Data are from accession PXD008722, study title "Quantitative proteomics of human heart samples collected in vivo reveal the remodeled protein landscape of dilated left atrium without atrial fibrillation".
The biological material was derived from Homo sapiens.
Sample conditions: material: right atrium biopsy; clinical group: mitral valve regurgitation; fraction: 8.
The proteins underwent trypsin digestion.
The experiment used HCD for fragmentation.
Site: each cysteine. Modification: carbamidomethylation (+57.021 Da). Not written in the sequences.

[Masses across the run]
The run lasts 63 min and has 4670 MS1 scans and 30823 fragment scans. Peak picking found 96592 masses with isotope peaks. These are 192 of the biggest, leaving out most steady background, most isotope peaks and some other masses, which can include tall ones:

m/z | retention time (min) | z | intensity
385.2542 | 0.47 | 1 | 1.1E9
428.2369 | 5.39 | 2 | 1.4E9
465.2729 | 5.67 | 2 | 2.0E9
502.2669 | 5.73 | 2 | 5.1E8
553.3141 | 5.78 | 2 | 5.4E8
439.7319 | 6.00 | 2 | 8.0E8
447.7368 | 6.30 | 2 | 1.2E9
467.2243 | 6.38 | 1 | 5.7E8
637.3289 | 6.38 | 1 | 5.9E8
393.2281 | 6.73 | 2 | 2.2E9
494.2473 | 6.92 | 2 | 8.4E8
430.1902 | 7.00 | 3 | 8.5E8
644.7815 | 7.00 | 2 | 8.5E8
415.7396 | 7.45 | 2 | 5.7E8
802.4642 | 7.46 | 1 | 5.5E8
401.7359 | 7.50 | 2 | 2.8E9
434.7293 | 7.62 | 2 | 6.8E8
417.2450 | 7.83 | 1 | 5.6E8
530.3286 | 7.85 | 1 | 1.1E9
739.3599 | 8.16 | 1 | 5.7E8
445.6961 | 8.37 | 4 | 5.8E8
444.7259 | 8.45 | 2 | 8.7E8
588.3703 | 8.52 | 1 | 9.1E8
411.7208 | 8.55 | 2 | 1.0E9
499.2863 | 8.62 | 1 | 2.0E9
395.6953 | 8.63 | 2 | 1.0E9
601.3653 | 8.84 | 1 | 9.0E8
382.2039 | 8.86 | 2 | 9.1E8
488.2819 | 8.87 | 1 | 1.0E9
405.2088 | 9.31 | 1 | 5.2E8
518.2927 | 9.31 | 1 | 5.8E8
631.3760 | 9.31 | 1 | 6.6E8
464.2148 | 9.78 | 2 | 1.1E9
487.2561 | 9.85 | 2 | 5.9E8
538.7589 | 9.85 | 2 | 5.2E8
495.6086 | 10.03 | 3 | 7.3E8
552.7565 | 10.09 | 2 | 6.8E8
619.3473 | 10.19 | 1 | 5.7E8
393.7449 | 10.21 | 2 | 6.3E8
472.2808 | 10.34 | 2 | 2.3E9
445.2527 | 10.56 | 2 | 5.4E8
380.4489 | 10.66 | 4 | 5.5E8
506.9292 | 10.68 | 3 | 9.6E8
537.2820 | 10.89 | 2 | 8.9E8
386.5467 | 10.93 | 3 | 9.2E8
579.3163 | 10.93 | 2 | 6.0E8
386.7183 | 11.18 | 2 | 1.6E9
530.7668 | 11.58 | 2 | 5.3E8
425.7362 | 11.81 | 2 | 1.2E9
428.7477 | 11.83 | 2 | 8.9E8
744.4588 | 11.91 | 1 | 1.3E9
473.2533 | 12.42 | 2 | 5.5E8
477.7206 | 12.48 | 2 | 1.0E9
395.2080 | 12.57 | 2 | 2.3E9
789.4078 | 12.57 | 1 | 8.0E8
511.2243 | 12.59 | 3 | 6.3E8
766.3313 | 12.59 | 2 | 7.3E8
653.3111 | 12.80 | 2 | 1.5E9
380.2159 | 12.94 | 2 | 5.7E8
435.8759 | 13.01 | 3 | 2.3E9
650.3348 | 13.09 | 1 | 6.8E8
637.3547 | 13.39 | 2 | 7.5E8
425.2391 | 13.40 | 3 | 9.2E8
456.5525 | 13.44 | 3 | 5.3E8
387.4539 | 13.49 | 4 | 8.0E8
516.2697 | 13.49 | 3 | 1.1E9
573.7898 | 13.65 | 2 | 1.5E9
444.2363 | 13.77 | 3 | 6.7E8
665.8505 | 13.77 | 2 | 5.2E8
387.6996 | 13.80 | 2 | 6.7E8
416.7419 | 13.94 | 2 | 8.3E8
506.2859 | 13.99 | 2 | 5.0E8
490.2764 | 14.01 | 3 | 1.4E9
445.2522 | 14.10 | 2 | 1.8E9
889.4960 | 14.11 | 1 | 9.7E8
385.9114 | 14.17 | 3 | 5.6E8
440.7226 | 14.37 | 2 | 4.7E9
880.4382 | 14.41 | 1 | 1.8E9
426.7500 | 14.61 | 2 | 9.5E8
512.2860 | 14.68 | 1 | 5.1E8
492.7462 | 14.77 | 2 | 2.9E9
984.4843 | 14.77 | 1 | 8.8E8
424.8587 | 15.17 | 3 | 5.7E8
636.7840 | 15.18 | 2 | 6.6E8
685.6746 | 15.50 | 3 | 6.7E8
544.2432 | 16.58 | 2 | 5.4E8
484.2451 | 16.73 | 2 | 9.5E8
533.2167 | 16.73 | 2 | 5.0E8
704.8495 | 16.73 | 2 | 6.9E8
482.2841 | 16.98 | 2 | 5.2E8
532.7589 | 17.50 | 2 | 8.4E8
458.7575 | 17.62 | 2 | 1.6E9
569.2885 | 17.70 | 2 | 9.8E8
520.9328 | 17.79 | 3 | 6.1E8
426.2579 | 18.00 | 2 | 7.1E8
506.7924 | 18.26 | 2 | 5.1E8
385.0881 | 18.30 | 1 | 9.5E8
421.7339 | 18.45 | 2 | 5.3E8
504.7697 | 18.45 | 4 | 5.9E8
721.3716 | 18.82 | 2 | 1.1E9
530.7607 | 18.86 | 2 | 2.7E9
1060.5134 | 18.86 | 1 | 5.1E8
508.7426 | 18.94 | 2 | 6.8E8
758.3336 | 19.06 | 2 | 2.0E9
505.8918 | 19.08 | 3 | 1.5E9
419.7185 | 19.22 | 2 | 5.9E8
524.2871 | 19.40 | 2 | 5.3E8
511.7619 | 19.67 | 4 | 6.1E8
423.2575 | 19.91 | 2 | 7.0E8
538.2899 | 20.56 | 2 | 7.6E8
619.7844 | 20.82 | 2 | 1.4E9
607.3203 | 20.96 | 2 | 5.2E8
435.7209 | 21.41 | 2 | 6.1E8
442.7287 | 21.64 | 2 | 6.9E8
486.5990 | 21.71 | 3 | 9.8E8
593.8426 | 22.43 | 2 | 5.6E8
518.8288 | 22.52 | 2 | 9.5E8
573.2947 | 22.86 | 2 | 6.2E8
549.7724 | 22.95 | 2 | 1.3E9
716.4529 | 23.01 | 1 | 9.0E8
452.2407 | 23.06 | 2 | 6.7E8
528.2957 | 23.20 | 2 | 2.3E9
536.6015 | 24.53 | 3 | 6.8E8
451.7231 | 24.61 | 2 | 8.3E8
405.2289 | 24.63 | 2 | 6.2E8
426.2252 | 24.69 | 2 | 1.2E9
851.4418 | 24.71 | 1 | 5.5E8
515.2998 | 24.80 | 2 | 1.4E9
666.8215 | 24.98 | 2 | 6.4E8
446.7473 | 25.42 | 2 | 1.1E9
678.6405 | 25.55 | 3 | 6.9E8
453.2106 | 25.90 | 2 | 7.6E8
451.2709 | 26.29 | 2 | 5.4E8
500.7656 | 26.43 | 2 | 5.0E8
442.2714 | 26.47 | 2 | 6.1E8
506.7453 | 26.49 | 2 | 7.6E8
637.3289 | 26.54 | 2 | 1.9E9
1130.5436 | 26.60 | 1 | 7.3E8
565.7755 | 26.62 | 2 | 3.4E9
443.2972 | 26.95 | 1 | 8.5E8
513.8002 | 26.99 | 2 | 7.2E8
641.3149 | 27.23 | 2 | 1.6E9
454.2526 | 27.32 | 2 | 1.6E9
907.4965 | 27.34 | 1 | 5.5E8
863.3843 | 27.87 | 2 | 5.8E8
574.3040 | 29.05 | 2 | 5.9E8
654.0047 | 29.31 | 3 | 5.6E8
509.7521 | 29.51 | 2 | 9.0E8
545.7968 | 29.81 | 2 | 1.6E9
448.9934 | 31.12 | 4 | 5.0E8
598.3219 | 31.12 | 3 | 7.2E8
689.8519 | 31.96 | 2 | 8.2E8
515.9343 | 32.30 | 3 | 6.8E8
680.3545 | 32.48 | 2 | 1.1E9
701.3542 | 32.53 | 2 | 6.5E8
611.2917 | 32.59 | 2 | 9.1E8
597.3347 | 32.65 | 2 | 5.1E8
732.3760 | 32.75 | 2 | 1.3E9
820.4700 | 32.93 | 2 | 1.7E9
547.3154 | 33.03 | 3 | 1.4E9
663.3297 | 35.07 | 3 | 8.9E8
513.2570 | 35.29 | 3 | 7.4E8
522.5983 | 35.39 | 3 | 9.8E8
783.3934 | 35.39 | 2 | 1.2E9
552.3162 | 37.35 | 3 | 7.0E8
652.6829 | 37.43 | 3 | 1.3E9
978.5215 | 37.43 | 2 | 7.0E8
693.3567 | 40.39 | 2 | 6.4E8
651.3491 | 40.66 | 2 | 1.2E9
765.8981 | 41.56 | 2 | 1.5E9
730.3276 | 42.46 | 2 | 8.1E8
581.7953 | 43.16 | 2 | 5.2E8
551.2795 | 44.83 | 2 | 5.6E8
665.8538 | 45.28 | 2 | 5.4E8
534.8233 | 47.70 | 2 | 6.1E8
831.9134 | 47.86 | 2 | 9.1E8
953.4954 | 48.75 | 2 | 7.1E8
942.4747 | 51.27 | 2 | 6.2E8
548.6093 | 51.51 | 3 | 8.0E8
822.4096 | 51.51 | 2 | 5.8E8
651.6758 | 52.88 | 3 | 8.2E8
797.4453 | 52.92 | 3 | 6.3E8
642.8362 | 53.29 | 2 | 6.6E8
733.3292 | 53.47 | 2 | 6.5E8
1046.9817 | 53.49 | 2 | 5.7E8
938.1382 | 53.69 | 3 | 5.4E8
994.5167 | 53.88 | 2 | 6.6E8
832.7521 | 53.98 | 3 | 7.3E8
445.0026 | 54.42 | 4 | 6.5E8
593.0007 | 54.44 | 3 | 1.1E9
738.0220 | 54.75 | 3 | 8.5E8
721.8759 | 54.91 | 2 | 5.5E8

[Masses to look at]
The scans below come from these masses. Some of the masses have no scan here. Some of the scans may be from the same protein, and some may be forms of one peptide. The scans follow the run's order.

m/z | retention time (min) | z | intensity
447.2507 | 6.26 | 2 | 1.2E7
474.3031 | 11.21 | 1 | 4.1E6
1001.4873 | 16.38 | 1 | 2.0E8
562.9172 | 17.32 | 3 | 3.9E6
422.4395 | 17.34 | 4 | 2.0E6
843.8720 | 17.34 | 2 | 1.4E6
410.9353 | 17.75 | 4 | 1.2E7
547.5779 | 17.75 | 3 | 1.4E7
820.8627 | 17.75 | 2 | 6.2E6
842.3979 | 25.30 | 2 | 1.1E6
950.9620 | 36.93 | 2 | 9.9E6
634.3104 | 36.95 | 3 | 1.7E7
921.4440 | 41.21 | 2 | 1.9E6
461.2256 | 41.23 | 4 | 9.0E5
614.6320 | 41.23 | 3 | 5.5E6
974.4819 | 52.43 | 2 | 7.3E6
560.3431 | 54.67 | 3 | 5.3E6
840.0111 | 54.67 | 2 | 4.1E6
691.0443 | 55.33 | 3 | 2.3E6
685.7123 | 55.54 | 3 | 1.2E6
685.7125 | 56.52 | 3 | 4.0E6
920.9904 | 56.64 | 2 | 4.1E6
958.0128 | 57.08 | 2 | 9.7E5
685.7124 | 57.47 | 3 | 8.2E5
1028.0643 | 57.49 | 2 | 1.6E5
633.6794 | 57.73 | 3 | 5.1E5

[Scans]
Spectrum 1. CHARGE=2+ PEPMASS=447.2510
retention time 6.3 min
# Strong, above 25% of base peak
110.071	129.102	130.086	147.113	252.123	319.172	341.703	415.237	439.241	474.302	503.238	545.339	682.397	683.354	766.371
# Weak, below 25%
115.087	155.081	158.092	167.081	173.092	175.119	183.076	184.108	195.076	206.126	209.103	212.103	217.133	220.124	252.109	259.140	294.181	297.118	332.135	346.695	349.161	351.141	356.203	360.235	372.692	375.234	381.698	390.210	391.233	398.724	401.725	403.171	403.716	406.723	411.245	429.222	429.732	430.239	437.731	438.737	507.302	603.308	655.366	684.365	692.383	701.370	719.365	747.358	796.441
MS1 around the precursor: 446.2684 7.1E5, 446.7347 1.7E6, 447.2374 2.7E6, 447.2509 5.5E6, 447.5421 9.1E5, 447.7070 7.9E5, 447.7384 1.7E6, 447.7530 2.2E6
Peak labels: no ion series assigned
Rank 1: none found

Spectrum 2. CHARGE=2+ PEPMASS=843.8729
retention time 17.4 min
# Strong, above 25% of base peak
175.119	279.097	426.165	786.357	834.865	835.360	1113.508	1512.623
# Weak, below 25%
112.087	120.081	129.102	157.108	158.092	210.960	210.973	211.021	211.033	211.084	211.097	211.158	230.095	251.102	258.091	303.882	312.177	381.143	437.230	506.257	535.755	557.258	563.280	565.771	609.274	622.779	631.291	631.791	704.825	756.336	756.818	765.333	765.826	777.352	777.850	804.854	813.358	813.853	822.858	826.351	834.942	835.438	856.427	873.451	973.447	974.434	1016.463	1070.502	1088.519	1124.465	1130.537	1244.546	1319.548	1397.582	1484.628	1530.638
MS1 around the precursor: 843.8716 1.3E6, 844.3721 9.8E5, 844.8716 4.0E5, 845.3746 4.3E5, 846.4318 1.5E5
Peak labels: 175.119 is y1 | 312.177 is y2 | 506.257 is y4 | 563.280 is y5 | 873.451 is y8 | 437.230 is y8++ | 1130.537 is y10 | 565.771 is y10++ | 631.291 is y11++ | 704.825 is y12++ | 786.357 is y13++ | 279.097 is b2 | 426.165 is b3 | 1124.465 is b9 | 1512.623 is b13 | 756.818 is b13++ | 157.108 is y1-H2O | 158.092 is y1-NH3 | 856.427 is y8-NH3 | 1016.463 is y9-NH3 | 1113.508 is y10-NH3 | 557.258 is y10-NH3++ | 1244.546 is y11-NH3 | 622.779 is y11-NH3++ | 777.850 is y13-NH3++ | 251.102 is a2 | 1484.628 is a13 | 834.865 is parent-H2O++ | 835.360 is parent-NH3++ | 230.095 is int. PC-CO | 258.091 is int. PC | 112.087 is imm. R-NH3 | 120.081 is imm. F | 631.791 is y11++ 13C
Rank 1: DYFMPCPGRGHGHR - firm
From: Hemopexin (HPX, P02790)

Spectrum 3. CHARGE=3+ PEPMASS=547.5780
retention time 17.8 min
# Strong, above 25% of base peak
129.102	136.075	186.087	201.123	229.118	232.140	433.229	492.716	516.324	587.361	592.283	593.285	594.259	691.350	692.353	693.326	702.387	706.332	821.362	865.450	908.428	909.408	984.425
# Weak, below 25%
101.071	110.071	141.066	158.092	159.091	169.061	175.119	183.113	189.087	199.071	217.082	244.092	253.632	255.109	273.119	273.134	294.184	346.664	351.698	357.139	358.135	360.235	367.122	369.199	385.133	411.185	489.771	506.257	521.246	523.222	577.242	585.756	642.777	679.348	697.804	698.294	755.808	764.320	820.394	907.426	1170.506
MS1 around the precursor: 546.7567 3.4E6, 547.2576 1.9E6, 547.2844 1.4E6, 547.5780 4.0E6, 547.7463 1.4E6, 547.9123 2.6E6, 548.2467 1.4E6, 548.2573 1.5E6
Peak labels: 175.119 is y1 | 232.140 is y2 | 369.199 is y3 | 506.257 is y4 | 253.632 is y4++ | 346.664 is y6++ | 821.362 is y7 | 411.185 is y7++ | 984.425 is y8 | 492.716 is y8++ | 1170.506 is y9 | 585.756 is y9++ | 642.777 is y10++ | 764.320 is y12++ | 229.118 is b2 | 158.092 is y1-NH3 | 577.242 is y9-NH3++ | 697.804 is y11-H2O++ | 698.294 is y11-NH3++ | 755.808 is y12-NH3++ | 201.123 is a2 | 358.135 is int. DQN | 101.071 is imm. Q | 110.071 is imm. H | 136.075 is imm. Y | 159.091 is imm. W
Rank 1: IDQNWYEGEHHGR - firm
From: Sorbin and SH3 domain-containing protein 1 (SORBS1, Q9BX66) (or a close relative)

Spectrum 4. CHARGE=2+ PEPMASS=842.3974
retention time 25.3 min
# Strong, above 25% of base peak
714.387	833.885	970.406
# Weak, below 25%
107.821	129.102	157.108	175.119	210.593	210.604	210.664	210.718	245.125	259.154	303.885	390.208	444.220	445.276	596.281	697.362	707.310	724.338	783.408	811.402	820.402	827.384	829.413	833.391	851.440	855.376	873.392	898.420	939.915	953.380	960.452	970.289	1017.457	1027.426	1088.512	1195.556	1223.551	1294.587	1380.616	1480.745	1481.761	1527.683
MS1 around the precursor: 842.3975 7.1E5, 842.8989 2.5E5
Peak labels: 175.119 is y1 | 390.208 is y4 | 714.387 is y8 | 829.413 is y9 | 960.452 is y10 | 1088.512 is y11 | 1380.616 is y13 | 1527.683 is y14 | 596.281 is b4 | 724.338 is b5 | 855.376 is b6 | 970.406 is b7 | 1027.426 is b8 | 1223.551 is b10 | 1294.587 is b11 | 157.108 is y1-H2O | 245.125 is y2-NH3 | 444.220 is y5-NH3 | 697.362 is y8-NH3 | 811.402 is y9-H2O | 707.310 is b5-NH3 | 953.380 is b7-NH3 | 827.384 is a6 | 1195.556 is a10 | 833.391 is parent-H2O++ | 833.885 is parent-NH3++
Rank 1: RFYEQMN[Deamidated]GPVAGASR - firm
From: Elongation factor 1-delta (EEF1D, P29692)

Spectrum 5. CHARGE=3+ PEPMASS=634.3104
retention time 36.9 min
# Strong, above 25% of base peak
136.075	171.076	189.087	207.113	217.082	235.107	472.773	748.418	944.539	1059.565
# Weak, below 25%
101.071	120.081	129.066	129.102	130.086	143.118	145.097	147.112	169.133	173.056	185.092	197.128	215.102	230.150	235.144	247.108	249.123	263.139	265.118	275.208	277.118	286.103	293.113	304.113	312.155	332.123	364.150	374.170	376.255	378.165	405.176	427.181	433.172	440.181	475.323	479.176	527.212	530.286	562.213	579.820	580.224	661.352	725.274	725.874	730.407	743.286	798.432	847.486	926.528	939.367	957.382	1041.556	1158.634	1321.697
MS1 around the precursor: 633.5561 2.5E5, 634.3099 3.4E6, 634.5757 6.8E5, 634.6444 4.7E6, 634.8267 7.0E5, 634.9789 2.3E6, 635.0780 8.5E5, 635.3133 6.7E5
Peak labels: 147.112 is y1 | 275.208 is y2 | 376.255 is y3 | 475.323 is y4 | 748.418 is y7 | 847.486 is y8 | 944.539 is y9 | 472.773 is y9++ | 1059.565 is y10 | 530.286 is y10++ | 1158.634 is y11 | 579.820 is y11++ | 1321.697 is y12 | 661.352 is y12++ | 725.874 is y13++ | 217.082 is b2 | 304.113 is b3 | 580.224 is b5 | 743.286 is b6 | 957.382 is b8 | 129.102 is y1-H2O | 130.086 is y1-NH3 | 730.407 is y7-H2O | 926.528 is y9-H2O | 1041.556 is y10-H2O | 286.103 is b3-H2O | 433.172 is b4-H2O | 562.213 is b5-H2O | 725.274 is b6-H2O | 939.367 is b8-H2O | 189.087 is a2 | 169.133 is int. PV-CO | 173.056 is int. DG | 197.128 is int. PV | 207.113 is int. SF-CO | 215.102 is int. VD | 230.150 is int. TK | 235.107 is int. SF | 235.144 is int. YV-CO | 249.123 is int. FE-CO | 263.139 is int. YV | 265.118 is int. EY-CO | 277.118 is int. FE | 293.113 is int. EY | 312.155 is int. VDP | 364.150 is int. SFE | 378.165 is int. YVD | 427.181 is int. DPVD | 440.181 is int. FEY | 479.176 is int. DSFE | 527.212 is int. SFEY | 120.081 is imm. F | 136.075 is imm. Y
Rank 1: TDSFEYVDPVDGTVTKK - firm
From: Phosphoglucomutase-like protein 5 (PGM5, Q15124)

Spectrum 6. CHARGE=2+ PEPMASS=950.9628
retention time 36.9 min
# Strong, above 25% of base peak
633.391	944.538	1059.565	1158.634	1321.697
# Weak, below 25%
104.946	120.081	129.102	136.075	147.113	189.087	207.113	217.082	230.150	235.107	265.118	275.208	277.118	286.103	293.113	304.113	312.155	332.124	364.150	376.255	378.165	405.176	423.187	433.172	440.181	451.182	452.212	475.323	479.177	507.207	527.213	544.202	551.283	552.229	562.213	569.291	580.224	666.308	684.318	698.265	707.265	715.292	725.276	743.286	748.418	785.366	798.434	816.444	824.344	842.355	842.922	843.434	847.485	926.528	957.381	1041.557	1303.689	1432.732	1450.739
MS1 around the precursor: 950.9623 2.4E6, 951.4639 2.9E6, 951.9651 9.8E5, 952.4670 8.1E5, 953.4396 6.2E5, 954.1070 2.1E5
Same neutral mass as scan 5, at another charge and at about the same time. Shared peaks include scan 5's y3, y4, y7, y8, y9, y10, y11 and y12.
Peak labels: 147.113 is y1 | 275.208 is y2 | 376.255 is y3 | 475.323 is y4 | 633.391 is y6 | 748.418 is y7 | 847.485 is y8 | 944.538 is y9 | 1059.565 is y10 | 1158.634 is y11 | 1321.697 is y12 | 1450.739 is y13 | 842.922 is y15++ | 217.082 is b2 | 304.113 is b3 | 451.182 is b4 | 580.224 is b5 | 743.286 is b6 | 842.355 is b7 | 957.381 is b8 | 129.102 is y1-H2O | 926.528 is y9-H2O | 1041.557 is y10-H2O | 1303.689 is y12-H2O | 1432.732 is y13-H2O | 286.103 is b3-H2O | 433.172 is b4-H2O | 562.213 is b5-H2O | 725.276 is b6-H2O | 824.344 is b7-H2O | 189.087 is a2 | 423.187 is a4 | 552.229 is a5 | 715.292 is a6 | 207.113 is int. SF-CO | 230.150 is int. TK | 235.107 is int. SF | 265.118 is int. EY-CO | 277.118 is int. FE | 293.113 is int. EY | 312.155 is int. VDP | 364.150 is int. SFE | 378.165 is int. YVD | 440.181 is int. FEY | 479.177 is int. DSFE | 507.207 is int. EYVD | 527.213 is int. SFEY | 569.291 is int. PVDGTV | 120.081 is imm. F | 136.075 is imm. Y
Rank 1: TDSFEYVDPVDGTVTKK - firm
From: Phosphoglucomutase-like protein 5 (PGM5, Q15124)

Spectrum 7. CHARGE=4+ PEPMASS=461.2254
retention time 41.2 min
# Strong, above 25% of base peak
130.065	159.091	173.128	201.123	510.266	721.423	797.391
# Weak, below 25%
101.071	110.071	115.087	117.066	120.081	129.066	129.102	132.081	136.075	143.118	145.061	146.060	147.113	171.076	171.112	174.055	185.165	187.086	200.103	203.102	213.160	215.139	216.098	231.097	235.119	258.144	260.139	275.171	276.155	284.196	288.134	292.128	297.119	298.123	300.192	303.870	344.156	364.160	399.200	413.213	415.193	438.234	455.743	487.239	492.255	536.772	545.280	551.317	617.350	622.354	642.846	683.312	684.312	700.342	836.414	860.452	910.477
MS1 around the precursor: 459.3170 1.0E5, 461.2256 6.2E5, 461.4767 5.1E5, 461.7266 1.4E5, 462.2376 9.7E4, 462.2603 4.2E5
Peak labels: 147.113 is y1 | 276.155 is y2 | 413.213 is y3 | 510.266 is y4 | 700.342 is y5 | 797.391 is y6 | 399.200 is y6++ | 910.477 is y7 | 455.743 is y7++ | 145.061 is b2 | 216.098 is b3 | 344.156 is b4 | 415.193 is b5 | 129.102 is y1-H2O | 258.144 is y2-H2O | 492.255 is y4-H2O | 683.312 is y5-NH3 | 684.312 is b7-H2O | 117.066 is a2 | 364.160 is int. PHE | 101.071 is imm. Q | 110.071 is imm. H | 159.091 is imm. W
Rank 1: SGAQATWTELPW[Trp->Kynurenin]PHEK - good
From: Hemopexin (HPX, P02790)

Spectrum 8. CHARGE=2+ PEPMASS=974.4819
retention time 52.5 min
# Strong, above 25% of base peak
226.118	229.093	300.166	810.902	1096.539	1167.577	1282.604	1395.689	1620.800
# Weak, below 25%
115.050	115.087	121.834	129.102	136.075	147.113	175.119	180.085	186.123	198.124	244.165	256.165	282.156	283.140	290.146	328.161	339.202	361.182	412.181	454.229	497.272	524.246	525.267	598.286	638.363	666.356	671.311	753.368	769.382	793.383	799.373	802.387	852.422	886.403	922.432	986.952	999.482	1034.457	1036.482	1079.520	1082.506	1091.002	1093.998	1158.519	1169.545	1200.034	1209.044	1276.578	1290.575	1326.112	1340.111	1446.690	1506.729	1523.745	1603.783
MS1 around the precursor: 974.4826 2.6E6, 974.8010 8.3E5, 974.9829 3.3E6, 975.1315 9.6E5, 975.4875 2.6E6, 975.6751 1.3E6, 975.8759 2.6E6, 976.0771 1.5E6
Peak labels: 175.119 is y1 | 290.146 is y2 | 361.182 is y3 | 524.246 is y4 | 671.311 is y5 | 799.373 is y6 | 886.403 is y7 | 999.482 is y8 | 1096.539 is y9 | 1167.577 is y10 | 1282.604 is y11 | 1395.689 is y12 | 1523.745 is y13 | 1620.800 is y14 | 810.902 is y14++ | 115.050 is b2 | 229.093 is b3 | 328.161 is b4 | 666.356 is b7 | 852.422 is b9 | 1079.520 is y9-NH3 | 1506.729 is y13-NH3 | 753.368 is y13-H2O++ | 1603.783 is y14-NH3 | 802.387 is y14-NH3++ | 300.166 is a4 | 638.363 is a7 | 198.124 is int. PQ-CO | 226.118 is int. PQ | 339.202 is int. PQL | 454.229 is int. PQLD | 525.267 is int. PQLDA | 136.075 is imm. Y
Rank 1: GGNVPQLDAPISQFYADR - firm
From: Calcium-dependent secretion activator 1 (CADPS, Q9ULU8)

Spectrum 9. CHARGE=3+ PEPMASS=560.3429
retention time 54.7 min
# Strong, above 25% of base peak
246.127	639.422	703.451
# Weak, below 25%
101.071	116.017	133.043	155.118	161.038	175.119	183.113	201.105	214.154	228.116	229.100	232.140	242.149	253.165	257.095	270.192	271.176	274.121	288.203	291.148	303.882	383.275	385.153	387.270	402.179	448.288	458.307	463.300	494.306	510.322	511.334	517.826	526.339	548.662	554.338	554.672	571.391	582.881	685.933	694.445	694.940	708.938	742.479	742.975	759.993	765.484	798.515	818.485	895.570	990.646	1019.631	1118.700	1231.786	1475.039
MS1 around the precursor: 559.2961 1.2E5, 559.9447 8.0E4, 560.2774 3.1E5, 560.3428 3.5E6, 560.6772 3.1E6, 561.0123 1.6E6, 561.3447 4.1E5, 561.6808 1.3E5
Peak labels: 175.119 is y1 | 288.203 is y2 | 387.270 is y3 | 458.307 is y4 | 571.391 is y5 | 798.515 is y8 | 895.570 is y9 | 448.288 is y9++ | 526.339 is y10++ | 582.881 is y11++ | 639.422 is y12++ | 703.451 is y13++ | 759.993 is y14++ | 274.121 is b2 | 402.179 is b3 | 270.192 is y2-H2O | 271.176 is y2-NH3 | 517.826 is y10-NH3++ | 694.940 is y13-NH3++ | 385.153 is b3-NH3 | 133.043 is a1 | 246.127 is a2 | 554.338 is parent-H2O+++ | 554.672 is parent-NH3+++ | 214.154 is int. LQ-CO | 242.149 is int. LQ | 383.275 is int. LLR | 511.334 is int. QLLR | 101.071 is imm. Q
Rank 1: CLQLLRPGGILAVLR - firm
From: Catechol O-methyltransferase domain-containing protein 1 (COMTD1, Q86VU5)

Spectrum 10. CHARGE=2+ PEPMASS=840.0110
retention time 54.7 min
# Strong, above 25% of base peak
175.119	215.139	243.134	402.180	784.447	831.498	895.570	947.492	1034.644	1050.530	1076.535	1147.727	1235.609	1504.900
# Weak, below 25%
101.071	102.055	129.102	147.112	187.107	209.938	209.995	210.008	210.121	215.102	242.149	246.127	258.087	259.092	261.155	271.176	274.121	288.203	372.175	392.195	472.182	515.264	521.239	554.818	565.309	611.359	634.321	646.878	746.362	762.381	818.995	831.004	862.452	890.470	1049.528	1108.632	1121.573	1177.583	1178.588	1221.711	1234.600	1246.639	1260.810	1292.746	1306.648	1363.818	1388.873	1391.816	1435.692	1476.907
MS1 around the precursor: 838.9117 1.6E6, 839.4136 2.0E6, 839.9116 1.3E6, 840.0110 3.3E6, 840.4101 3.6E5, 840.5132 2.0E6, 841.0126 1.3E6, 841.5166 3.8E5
Same neutral mass as scan 9, in a different charge state and at about the same time. The peaks in common include that scan's b2, b3, y1, y2 and y9.
Peak labels: 175.119 is y1 | 288.203 is y2 | 895.570 is y9 | 274.121 is b2 | 402.180 is b3 | 515.264 is b4 | 784.447 is b6 | 1108.632 is b10 | 554.818 is b10++ | 1221.711 is b11 | 611.359 is b11++ | 1292.746 is b12 | 646.878 is b12++ | 1391.816 is b13 | 1504.900 is b14 | 271.176 is y2-NH3 | 1034.644 is y10-NH3 | 1147.727 is y11-NH3 | 1260.810 is y12-NH3 | 1388.873 is y13-NH3 | 246.127 is a2 | 1363.818 is a13 | 1476.907 is a14 | 831.004 is parent-H2O++ | 831.498 is parent-NH3++ | 242.149 is int. LQ | 101.071 is imm. Q
Rank 1: CLQLLRPGGILAVLR - firm
From: Catechol O-methyltransferase domain-containing protein 1 (COMTD1, Q86VU5)
Likely interfering peptide: LEEAGGATSVQIEMNK (2+, m/z 838.91): 147.112 is y1 | 243.134 is b2 | 261.155 is y2 | 372.175 is b3 | 392.195 is y3 | 521.239 is y4 | 634.321 is y5 | 762.381 is y6 | 1049.528 is y9 | 1177.583 is y11 | 1234.600 is y12

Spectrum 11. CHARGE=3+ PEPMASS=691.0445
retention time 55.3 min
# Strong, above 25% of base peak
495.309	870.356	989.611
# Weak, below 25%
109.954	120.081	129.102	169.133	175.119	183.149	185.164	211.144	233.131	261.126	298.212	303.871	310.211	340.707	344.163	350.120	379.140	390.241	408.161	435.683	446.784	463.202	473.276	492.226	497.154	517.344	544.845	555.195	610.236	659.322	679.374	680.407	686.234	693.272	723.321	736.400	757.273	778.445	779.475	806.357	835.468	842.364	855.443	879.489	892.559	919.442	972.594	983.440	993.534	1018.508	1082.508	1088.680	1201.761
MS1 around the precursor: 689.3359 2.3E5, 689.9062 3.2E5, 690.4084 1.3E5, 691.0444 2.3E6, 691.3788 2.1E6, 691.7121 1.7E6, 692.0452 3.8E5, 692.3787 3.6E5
Peak labels: 175.119 is y1 | 517.344 is y4 | 680.407 is y5 | 340.707 is y5++ | 779.475 is y6 | 390.241 is y6++ | 892.559 is y7 | 446.784 is y7++ | 989.611 is y8 | 495.309 is y8++ | 1088.680 is y9 | 544.845 is y9++ | 1201.761 is y10 | 408.161 is b3 | 555.195 is b4 | 686.234 is b5 | 757.273 is b6 | 870.356 is b7 | 983.440 is b8 | 1082.508 is b9 | 972.594 is y8-NH3 | 693.272 is b6-CH4SO | 806.357 is b7-CH4SO | 919.442 is b8-CH4SO | 1018.508 is b9-CH4SO | 842.364 is a7 | 183.149 is int. PL-CO | 211.144 is int. PL | 298.212 is int. ALL | 310.211 is int. LVP | 350.120 is int. M[Oxidation]MA | 463.202 is int. M[Oxidation]MAL | 473.276 is int. PLVY
Rank 1: M[Dioxidation]LMM[Oxidation]MALLVPLVYTIKR - tentative; MLM[Dioxidation]M[Oxidation]MALLVPLVYTIKR - speculative
Localization is not certain.
From: Cytochrome c1, heme protein, mitochondrial (CYC1, P08574), if the peptide is right

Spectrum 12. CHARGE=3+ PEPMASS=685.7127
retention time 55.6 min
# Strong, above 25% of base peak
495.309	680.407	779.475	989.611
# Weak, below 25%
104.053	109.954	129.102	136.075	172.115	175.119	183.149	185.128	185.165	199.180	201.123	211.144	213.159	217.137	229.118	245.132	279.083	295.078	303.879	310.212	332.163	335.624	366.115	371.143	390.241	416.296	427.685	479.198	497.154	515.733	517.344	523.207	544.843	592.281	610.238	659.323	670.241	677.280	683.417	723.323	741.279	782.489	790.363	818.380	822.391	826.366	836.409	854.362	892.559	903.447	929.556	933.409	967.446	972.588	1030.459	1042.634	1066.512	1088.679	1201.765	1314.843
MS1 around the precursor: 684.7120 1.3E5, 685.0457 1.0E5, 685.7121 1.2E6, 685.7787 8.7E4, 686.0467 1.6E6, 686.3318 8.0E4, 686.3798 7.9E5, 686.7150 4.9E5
Peak labels: 175.119 is y1 | 416.296 is y3 | 517.344 is y4 | 680.407 is y5 | 779.475 is y6 | 390.241 is y6++ | 892.559 is y7 | 989.611 is y8 | 495.309 is y8++ | 1088.679 is y9 | 544.843 is y9++ | 1201.765 is y10 | 1314.843 is y11 | 245.132 is b2 | 523.207 is b4 | 670.241 is b5 | 741.279 is b6 | 854.362 is b7 | 967.446 is b8 | 1066.512 is b9 | 972.588 is y8-NH3 | 677.280 is b6-CH4SO | 790.363 is b7-CH4SO | 903.447 is b8-CH4SO | 217.137 is a2 | 826.366 is a7 | 183.149 is int. PL-CO | 185.128 is int. AL | 185.165 is int. LV-CO | 211.144 is int. PL | 213.159 is int. LV | 279.083 is int. MM[Oxidation] | 295.078 is int. M[Oxidation]M[Oxidation] | 310.212 is int. LVP | 332.163 is int. M[Oxidation]AL | 366.115 is int. M[Oxidation]M[Oxidation]A | 479.198 is int. M[Oxidation]M[Oxidation]AL | 497.154 is int. MM[Oxidation]M[Oxidation]A | 104.053 is imm. M | 136.075 is imm. Y
Rank 1: MLMM[Oxidation]M[Oxidation]ALLVPLVYTIKR - tentative; MLM[Oxidation]MM[Oxidation]ALLVPLVYTIKR - speculative
Localization is not certain.
From: Cytochrome c1, heme protein, mitochondrial (CYC1, P08574)

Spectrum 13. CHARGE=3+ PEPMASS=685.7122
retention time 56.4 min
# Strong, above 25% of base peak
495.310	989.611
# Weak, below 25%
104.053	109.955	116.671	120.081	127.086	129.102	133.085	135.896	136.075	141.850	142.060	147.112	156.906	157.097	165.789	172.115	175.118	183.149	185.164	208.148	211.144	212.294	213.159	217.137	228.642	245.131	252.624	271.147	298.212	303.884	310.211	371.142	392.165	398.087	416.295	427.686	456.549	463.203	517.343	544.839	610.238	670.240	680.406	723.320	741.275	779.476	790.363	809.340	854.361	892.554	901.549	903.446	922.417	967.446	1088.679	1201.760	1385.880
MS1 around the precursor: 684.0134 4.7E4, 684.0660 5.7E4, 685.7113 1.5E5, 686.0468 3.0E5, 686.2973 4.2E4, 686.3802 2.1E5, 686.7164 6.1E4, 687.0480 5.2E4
Peak labels: 175.118 is y1 | 416.295 is y3 | 517.343 is y4 | 680.406 is y5 | 779.476 is y6 | 892.554 is y7 | 989.611 is y8 | 495.310 is y8++ | 1088.679 is y9 | 544.839 is y9++ | 1201.760 is y10 | 1385.880 is y12 | 245.131 is b2 | 392.165 is b3 | 670.240 is b5 | 741.275 is b6 | 854.361 is b7 | 967.446 is b8 | 790.363 is b7-CH4SO | 903.446 is b8-CH4SO | 217.137 is a2 | 183.149 is int. PL-CO | 185.164 is int. LV-CO | 211.144 is int. PL | 213.159 is int. LV | 298.212 is int. ALL | 310.211 is int. LVP | 463.203 is int. MM[Oxidation]AL | 104.053 is imm. M | 136.075 is imm. Y
Rank 1: MLM[Oxidation]MM[Oxidation]ALLVPLVYTIKR - tentative; MLM[Oxidation]M[Oxidation]MALLVPLVYTIKR - tentative
Localization is not certain.
From: Cytochrome c1, heme protein, mitochondrial (CYC1, P08574)

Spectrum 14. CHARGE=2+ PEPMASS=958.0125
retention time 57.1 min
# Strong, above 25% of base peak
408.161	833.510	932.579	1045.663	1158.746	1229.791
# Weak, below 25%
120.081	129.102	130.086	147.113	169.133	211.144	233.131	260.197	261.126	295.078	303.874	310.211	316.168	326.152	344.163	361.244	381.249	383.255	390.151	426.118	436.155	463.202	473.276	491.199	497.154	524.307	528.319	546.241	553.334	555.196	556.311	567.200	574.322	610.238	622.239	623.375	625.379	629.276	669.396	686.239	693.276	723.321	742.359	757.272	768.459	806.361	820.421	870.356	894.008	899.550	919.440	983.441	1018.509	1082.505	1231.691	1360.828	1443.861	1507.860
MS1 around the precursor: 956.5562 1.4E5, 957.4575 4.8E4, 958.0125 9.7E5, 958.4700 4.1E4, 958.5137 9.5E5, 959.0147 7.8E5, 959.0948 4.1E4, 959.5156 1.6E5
Peak labels: 147.113 is y1 | 260.197 is y2 | 361.244 is y3 | 524.307 is y4 | 623.375 is y5 | 833.510 is y7 | 932.579 is y8 | 1045.663 is y9 | 1158.746 is y10 | 1229.791 is y11 | 1360.828 is y12 | 1507.860 is y13 | 408.161 is b3 | 555.196 is b4 | 686.239 is b5 | 757.272 is b6 | 870.356 is b7 | 983.441 is b8 | 1082.505 is b9 | 129.102 is y1-H2O | 130.086 is y1-NH3 | 1443.861 is y13-CH4SO | 390.151 is b3-H2O | 491.199 is b4-CH4SO | 622.239 is b5-CH4SO | 693.276 is b6-CH4SO | 806.361 is b7-CH4SO | 919.440 is b8-CH4SO | 1018.509 is b9-CH4SO | 211.144 is int. PL | 310.211 is int. LVP | 316.168 is int. MAL | 463.202 is int. M[Oxidation]MAL | 473.276 is int. PLVY | 574.322 is int. PLVYT
Rank 1: MLM[Dioxidation]M[Oxidation]MALLVPLVYTIK - fair; M[Dioxidation]LMM[Oxidation]MALLVPLVYTIK - speculative
Localization is not certain.
From: Cytochrome c1, heme protein, mitochondrial (CYC1, P08574)

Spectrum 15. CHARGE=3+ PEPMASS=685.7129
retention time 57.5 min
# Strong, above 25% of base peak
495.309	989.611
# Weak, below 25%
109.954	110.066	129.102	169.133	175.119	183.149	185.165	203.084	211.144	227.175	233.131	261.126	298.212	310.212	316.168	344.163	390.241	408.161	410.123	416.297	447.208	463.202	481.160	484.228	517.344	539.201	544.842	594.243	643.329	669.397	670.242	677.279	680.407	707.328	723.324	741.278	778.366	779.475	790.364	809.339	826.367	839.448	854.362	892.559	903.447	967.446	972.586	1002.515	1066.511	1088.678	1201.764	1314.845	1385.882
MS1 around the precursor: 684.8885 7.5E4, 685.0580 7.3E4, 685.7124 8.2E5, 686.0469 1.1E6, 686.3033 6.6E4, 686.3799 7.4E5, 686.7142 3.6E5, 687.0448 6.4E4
Peak labels: 175.119 is y1 | 416.297 is y3 | 517.344 is y4 | 680.407 is y5 | 779.475 is y6 | 390.241 is y6++ | 892.559 is y7 | 989.611 is y8 | 495.309 is y8++ | 1088.678 is y9 | 544.842 is y9++ | 1201.764 is y10 | 1314.845 is y11 | 1385.882 is y12 | 261.126 is b2 | 408.161 is b3 | 539.201 is b4 | 670.242 is b5 | 741.278 is b6 | 854.362 is b7 | 967.446 is b8 | 1066.511 is b9 | 972.586 is y8-NH3 | 344.163 is b3-CH4SO | 677.279 is b6-CH4SO | 790.364 is b7-CH4SO | 903.447 is b8-CH4SO | 1002.515 is b9-CH4SO | 233.131 is a2 | 826.367 is a7 | 183.149 is int. PL-CO | 203.084 is int. MA | 211.144 is int. PL | 227.175 is int. LL | 298.212 is int. ALL | 310.212 is int. LVP | 316.168 is int. MAL | 410.123 is int. M[Oxidation]MM | 447.208 is int. MMAL | 481.160 is int. M[Oxidation]MMA
Rank 1: M[Oxidation]LM[Oxidation]MMALLVPLVYTIKR - good
From: Cytochrome c1, heme protein, mitochondrial (CYC1, P08574)

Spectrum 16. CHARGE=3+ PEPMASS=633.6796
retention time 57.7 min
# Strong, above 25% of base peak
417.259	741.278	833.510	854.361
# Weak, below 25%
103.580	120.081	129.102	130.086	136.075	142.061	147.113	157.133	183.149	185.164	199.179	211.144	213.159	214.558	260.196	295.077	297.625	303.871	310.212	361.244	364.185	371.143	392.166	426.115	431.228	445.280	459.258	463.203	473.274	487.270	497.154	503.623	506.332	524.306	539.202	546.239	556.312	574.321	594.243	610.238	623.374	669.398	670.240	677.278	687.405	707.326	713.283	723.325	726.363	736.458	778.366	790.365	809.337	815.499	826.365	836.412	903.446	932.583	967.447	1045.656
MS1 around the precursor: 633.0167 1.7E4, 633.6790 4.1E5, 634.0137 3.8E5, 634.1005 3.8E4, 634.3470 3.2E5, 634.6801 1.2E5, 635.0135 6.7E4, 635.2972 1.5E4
Peak labels: 147.113 is y1 | 260.196 is y2 | 361.244 is y3 | 524.306 is y4 | 623.374 is y5 | 736.458 is y6 | 833.510 is y7 | 417.259 is y7++ | 932.583 is y8 | 1045.656 is y9 | 392.166 is b3 | 539.202 is b4 | 670.240 is b5 | 741.278 is b6 | 854.361 is b7 | 967.447 is b8 | 129.102 is y1-H2O | 130.086 is y1-NH3 | 815.499 is y7-H2O | 677.278 is b6-CH4SO | 790.365 is b7-CH4SO | 903.446 is b8-CH4SO | 713.283 is a6 | 826.365 is a7 | 183.149 is int. PL-CO | 185.164 is int. LV-CO | 211.144 is int. PL | 213.159 is int. LV | 295.077 is int. M[Oxidation]M[Oxidation] | 310.212 is int. LVP | 364.185 is int. VYT | 426.115 is int. M[Oxidation]M[Oxidation]M | 463.203 is int. M[Oxidation]MAL | 473.274 is int. PLVY | 497.154 is int. M[Oxidation]M[Oxidation]MA | 574.321 is int. PLVYT | 687.405 is int. PLVYTI | 136.075 is imm. Y
Rank 1: MLM[Oxidation]M[Oxidation]MALLVPLVYTIK - tentative; M[Oxidation]LMM[Oxidation]MALLVPLVYTIK - tentative
Localization is not certain.
From: Cytochrome c1, heme protein, mitochondrial (CYC1, P08574)

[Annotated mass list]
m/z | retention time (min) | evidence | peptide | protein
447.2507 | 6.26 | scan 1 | unknown | -
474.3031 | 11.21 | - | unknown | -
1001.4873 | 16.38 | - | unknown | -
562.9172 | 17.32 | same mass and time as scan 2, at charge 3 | DYFMPCPGRGHGHR | HPX
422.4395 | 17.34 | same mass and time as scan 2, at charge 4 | DYFMPCPGRGHGHR | HPX
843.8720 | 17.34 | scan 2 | DYFMPCPGRGHGHR | HPX
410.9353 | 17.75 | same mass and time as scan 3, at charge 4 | IDQNWYEGEHHGR | SORBS1 (or a close relative)
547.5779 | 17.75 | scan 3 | IDQNWYEGEHHGR | SORBS1 (or a close relative)
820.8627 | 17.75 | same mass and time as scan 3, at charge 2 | IDQNWYEGEHHGR | SORBS1 (or a close relative)
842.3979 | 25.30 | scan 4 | RFYEQMN[Deamidated]GPVAGASR | EEF1D
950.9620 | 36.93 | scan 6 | TDSFEYVDPVDGTVTKK | PGM5
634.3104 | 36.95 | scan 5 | TDSFEYVDPVDGTVTKK | PGM5
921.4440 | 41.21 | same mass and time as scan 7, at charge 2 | SGAQATWTELPW[Trp->Kynurenin]PHEK | HPX
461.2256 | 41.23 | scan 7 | SGAQATWTELPW[Trp->Kynurenin]PHEK | HPX
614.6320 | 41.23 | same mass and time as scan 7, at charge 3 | SGAQATWTELPW[Trp->Kynurenin]PHEK | HPX
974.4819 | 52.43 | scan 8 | GGNVPQLDAPISQFYADR | CADPS
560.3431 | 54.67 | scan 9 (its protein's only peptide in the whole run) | CLQLLRPGGILAVLR | COMTD1 (rests on one peptide)
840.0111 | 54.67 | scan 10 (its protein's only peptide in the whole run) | CLQLLRPGGILAVLR | COMTD1 (rests on one peptide)
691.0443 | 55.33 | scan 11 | M[Dioxidation]LMM[Oxidation]MALLVPLVYTIKR (only a guess) | CYC1, if the peptide is right
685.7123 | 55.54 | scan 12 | MLMM[Oxidation]M[Oxidation]ALLVPLVYTIKR (site uncertain) | CYC1
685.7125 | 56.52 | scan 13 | MLM[Oxidation]MM[Oxidation]ALLVPLVYTIKR (site uncertain) | CYC1
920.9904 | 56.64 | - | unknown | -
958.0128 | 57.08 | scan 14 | MLM[Dioxidation]M[Oxidation]MALLVPLVYTIK (site uncertain) | CYC1
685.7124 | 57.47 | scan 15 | M[Oxidation]LM[Oxidation]MMALLVPLVYTIKR | CYC1
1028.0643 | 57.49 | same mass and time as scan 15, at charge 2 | M[Oxidation]LM[Oxidation]MMALLVPLVYTIKR | CYC1
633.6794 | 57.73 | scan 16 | MLM[Oxidation]M[Oxidation]MALLVPLVYTIK (site uncertain) | CYC1

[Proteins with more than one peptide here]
- Scans 2 and 7: 2 peptides of Hemopexin (HPX, P02790). These scans cover residues 226-239 and 387-402 of its 462 residues.
- Scans 12, 13, 14, 15 and 16: 2 peptides of Cytochrome c1, heme protein, mitochondrial (CYC1, P08574). These scans cover residues 292-308 of its 325 residues. Scan 11 may belong here too.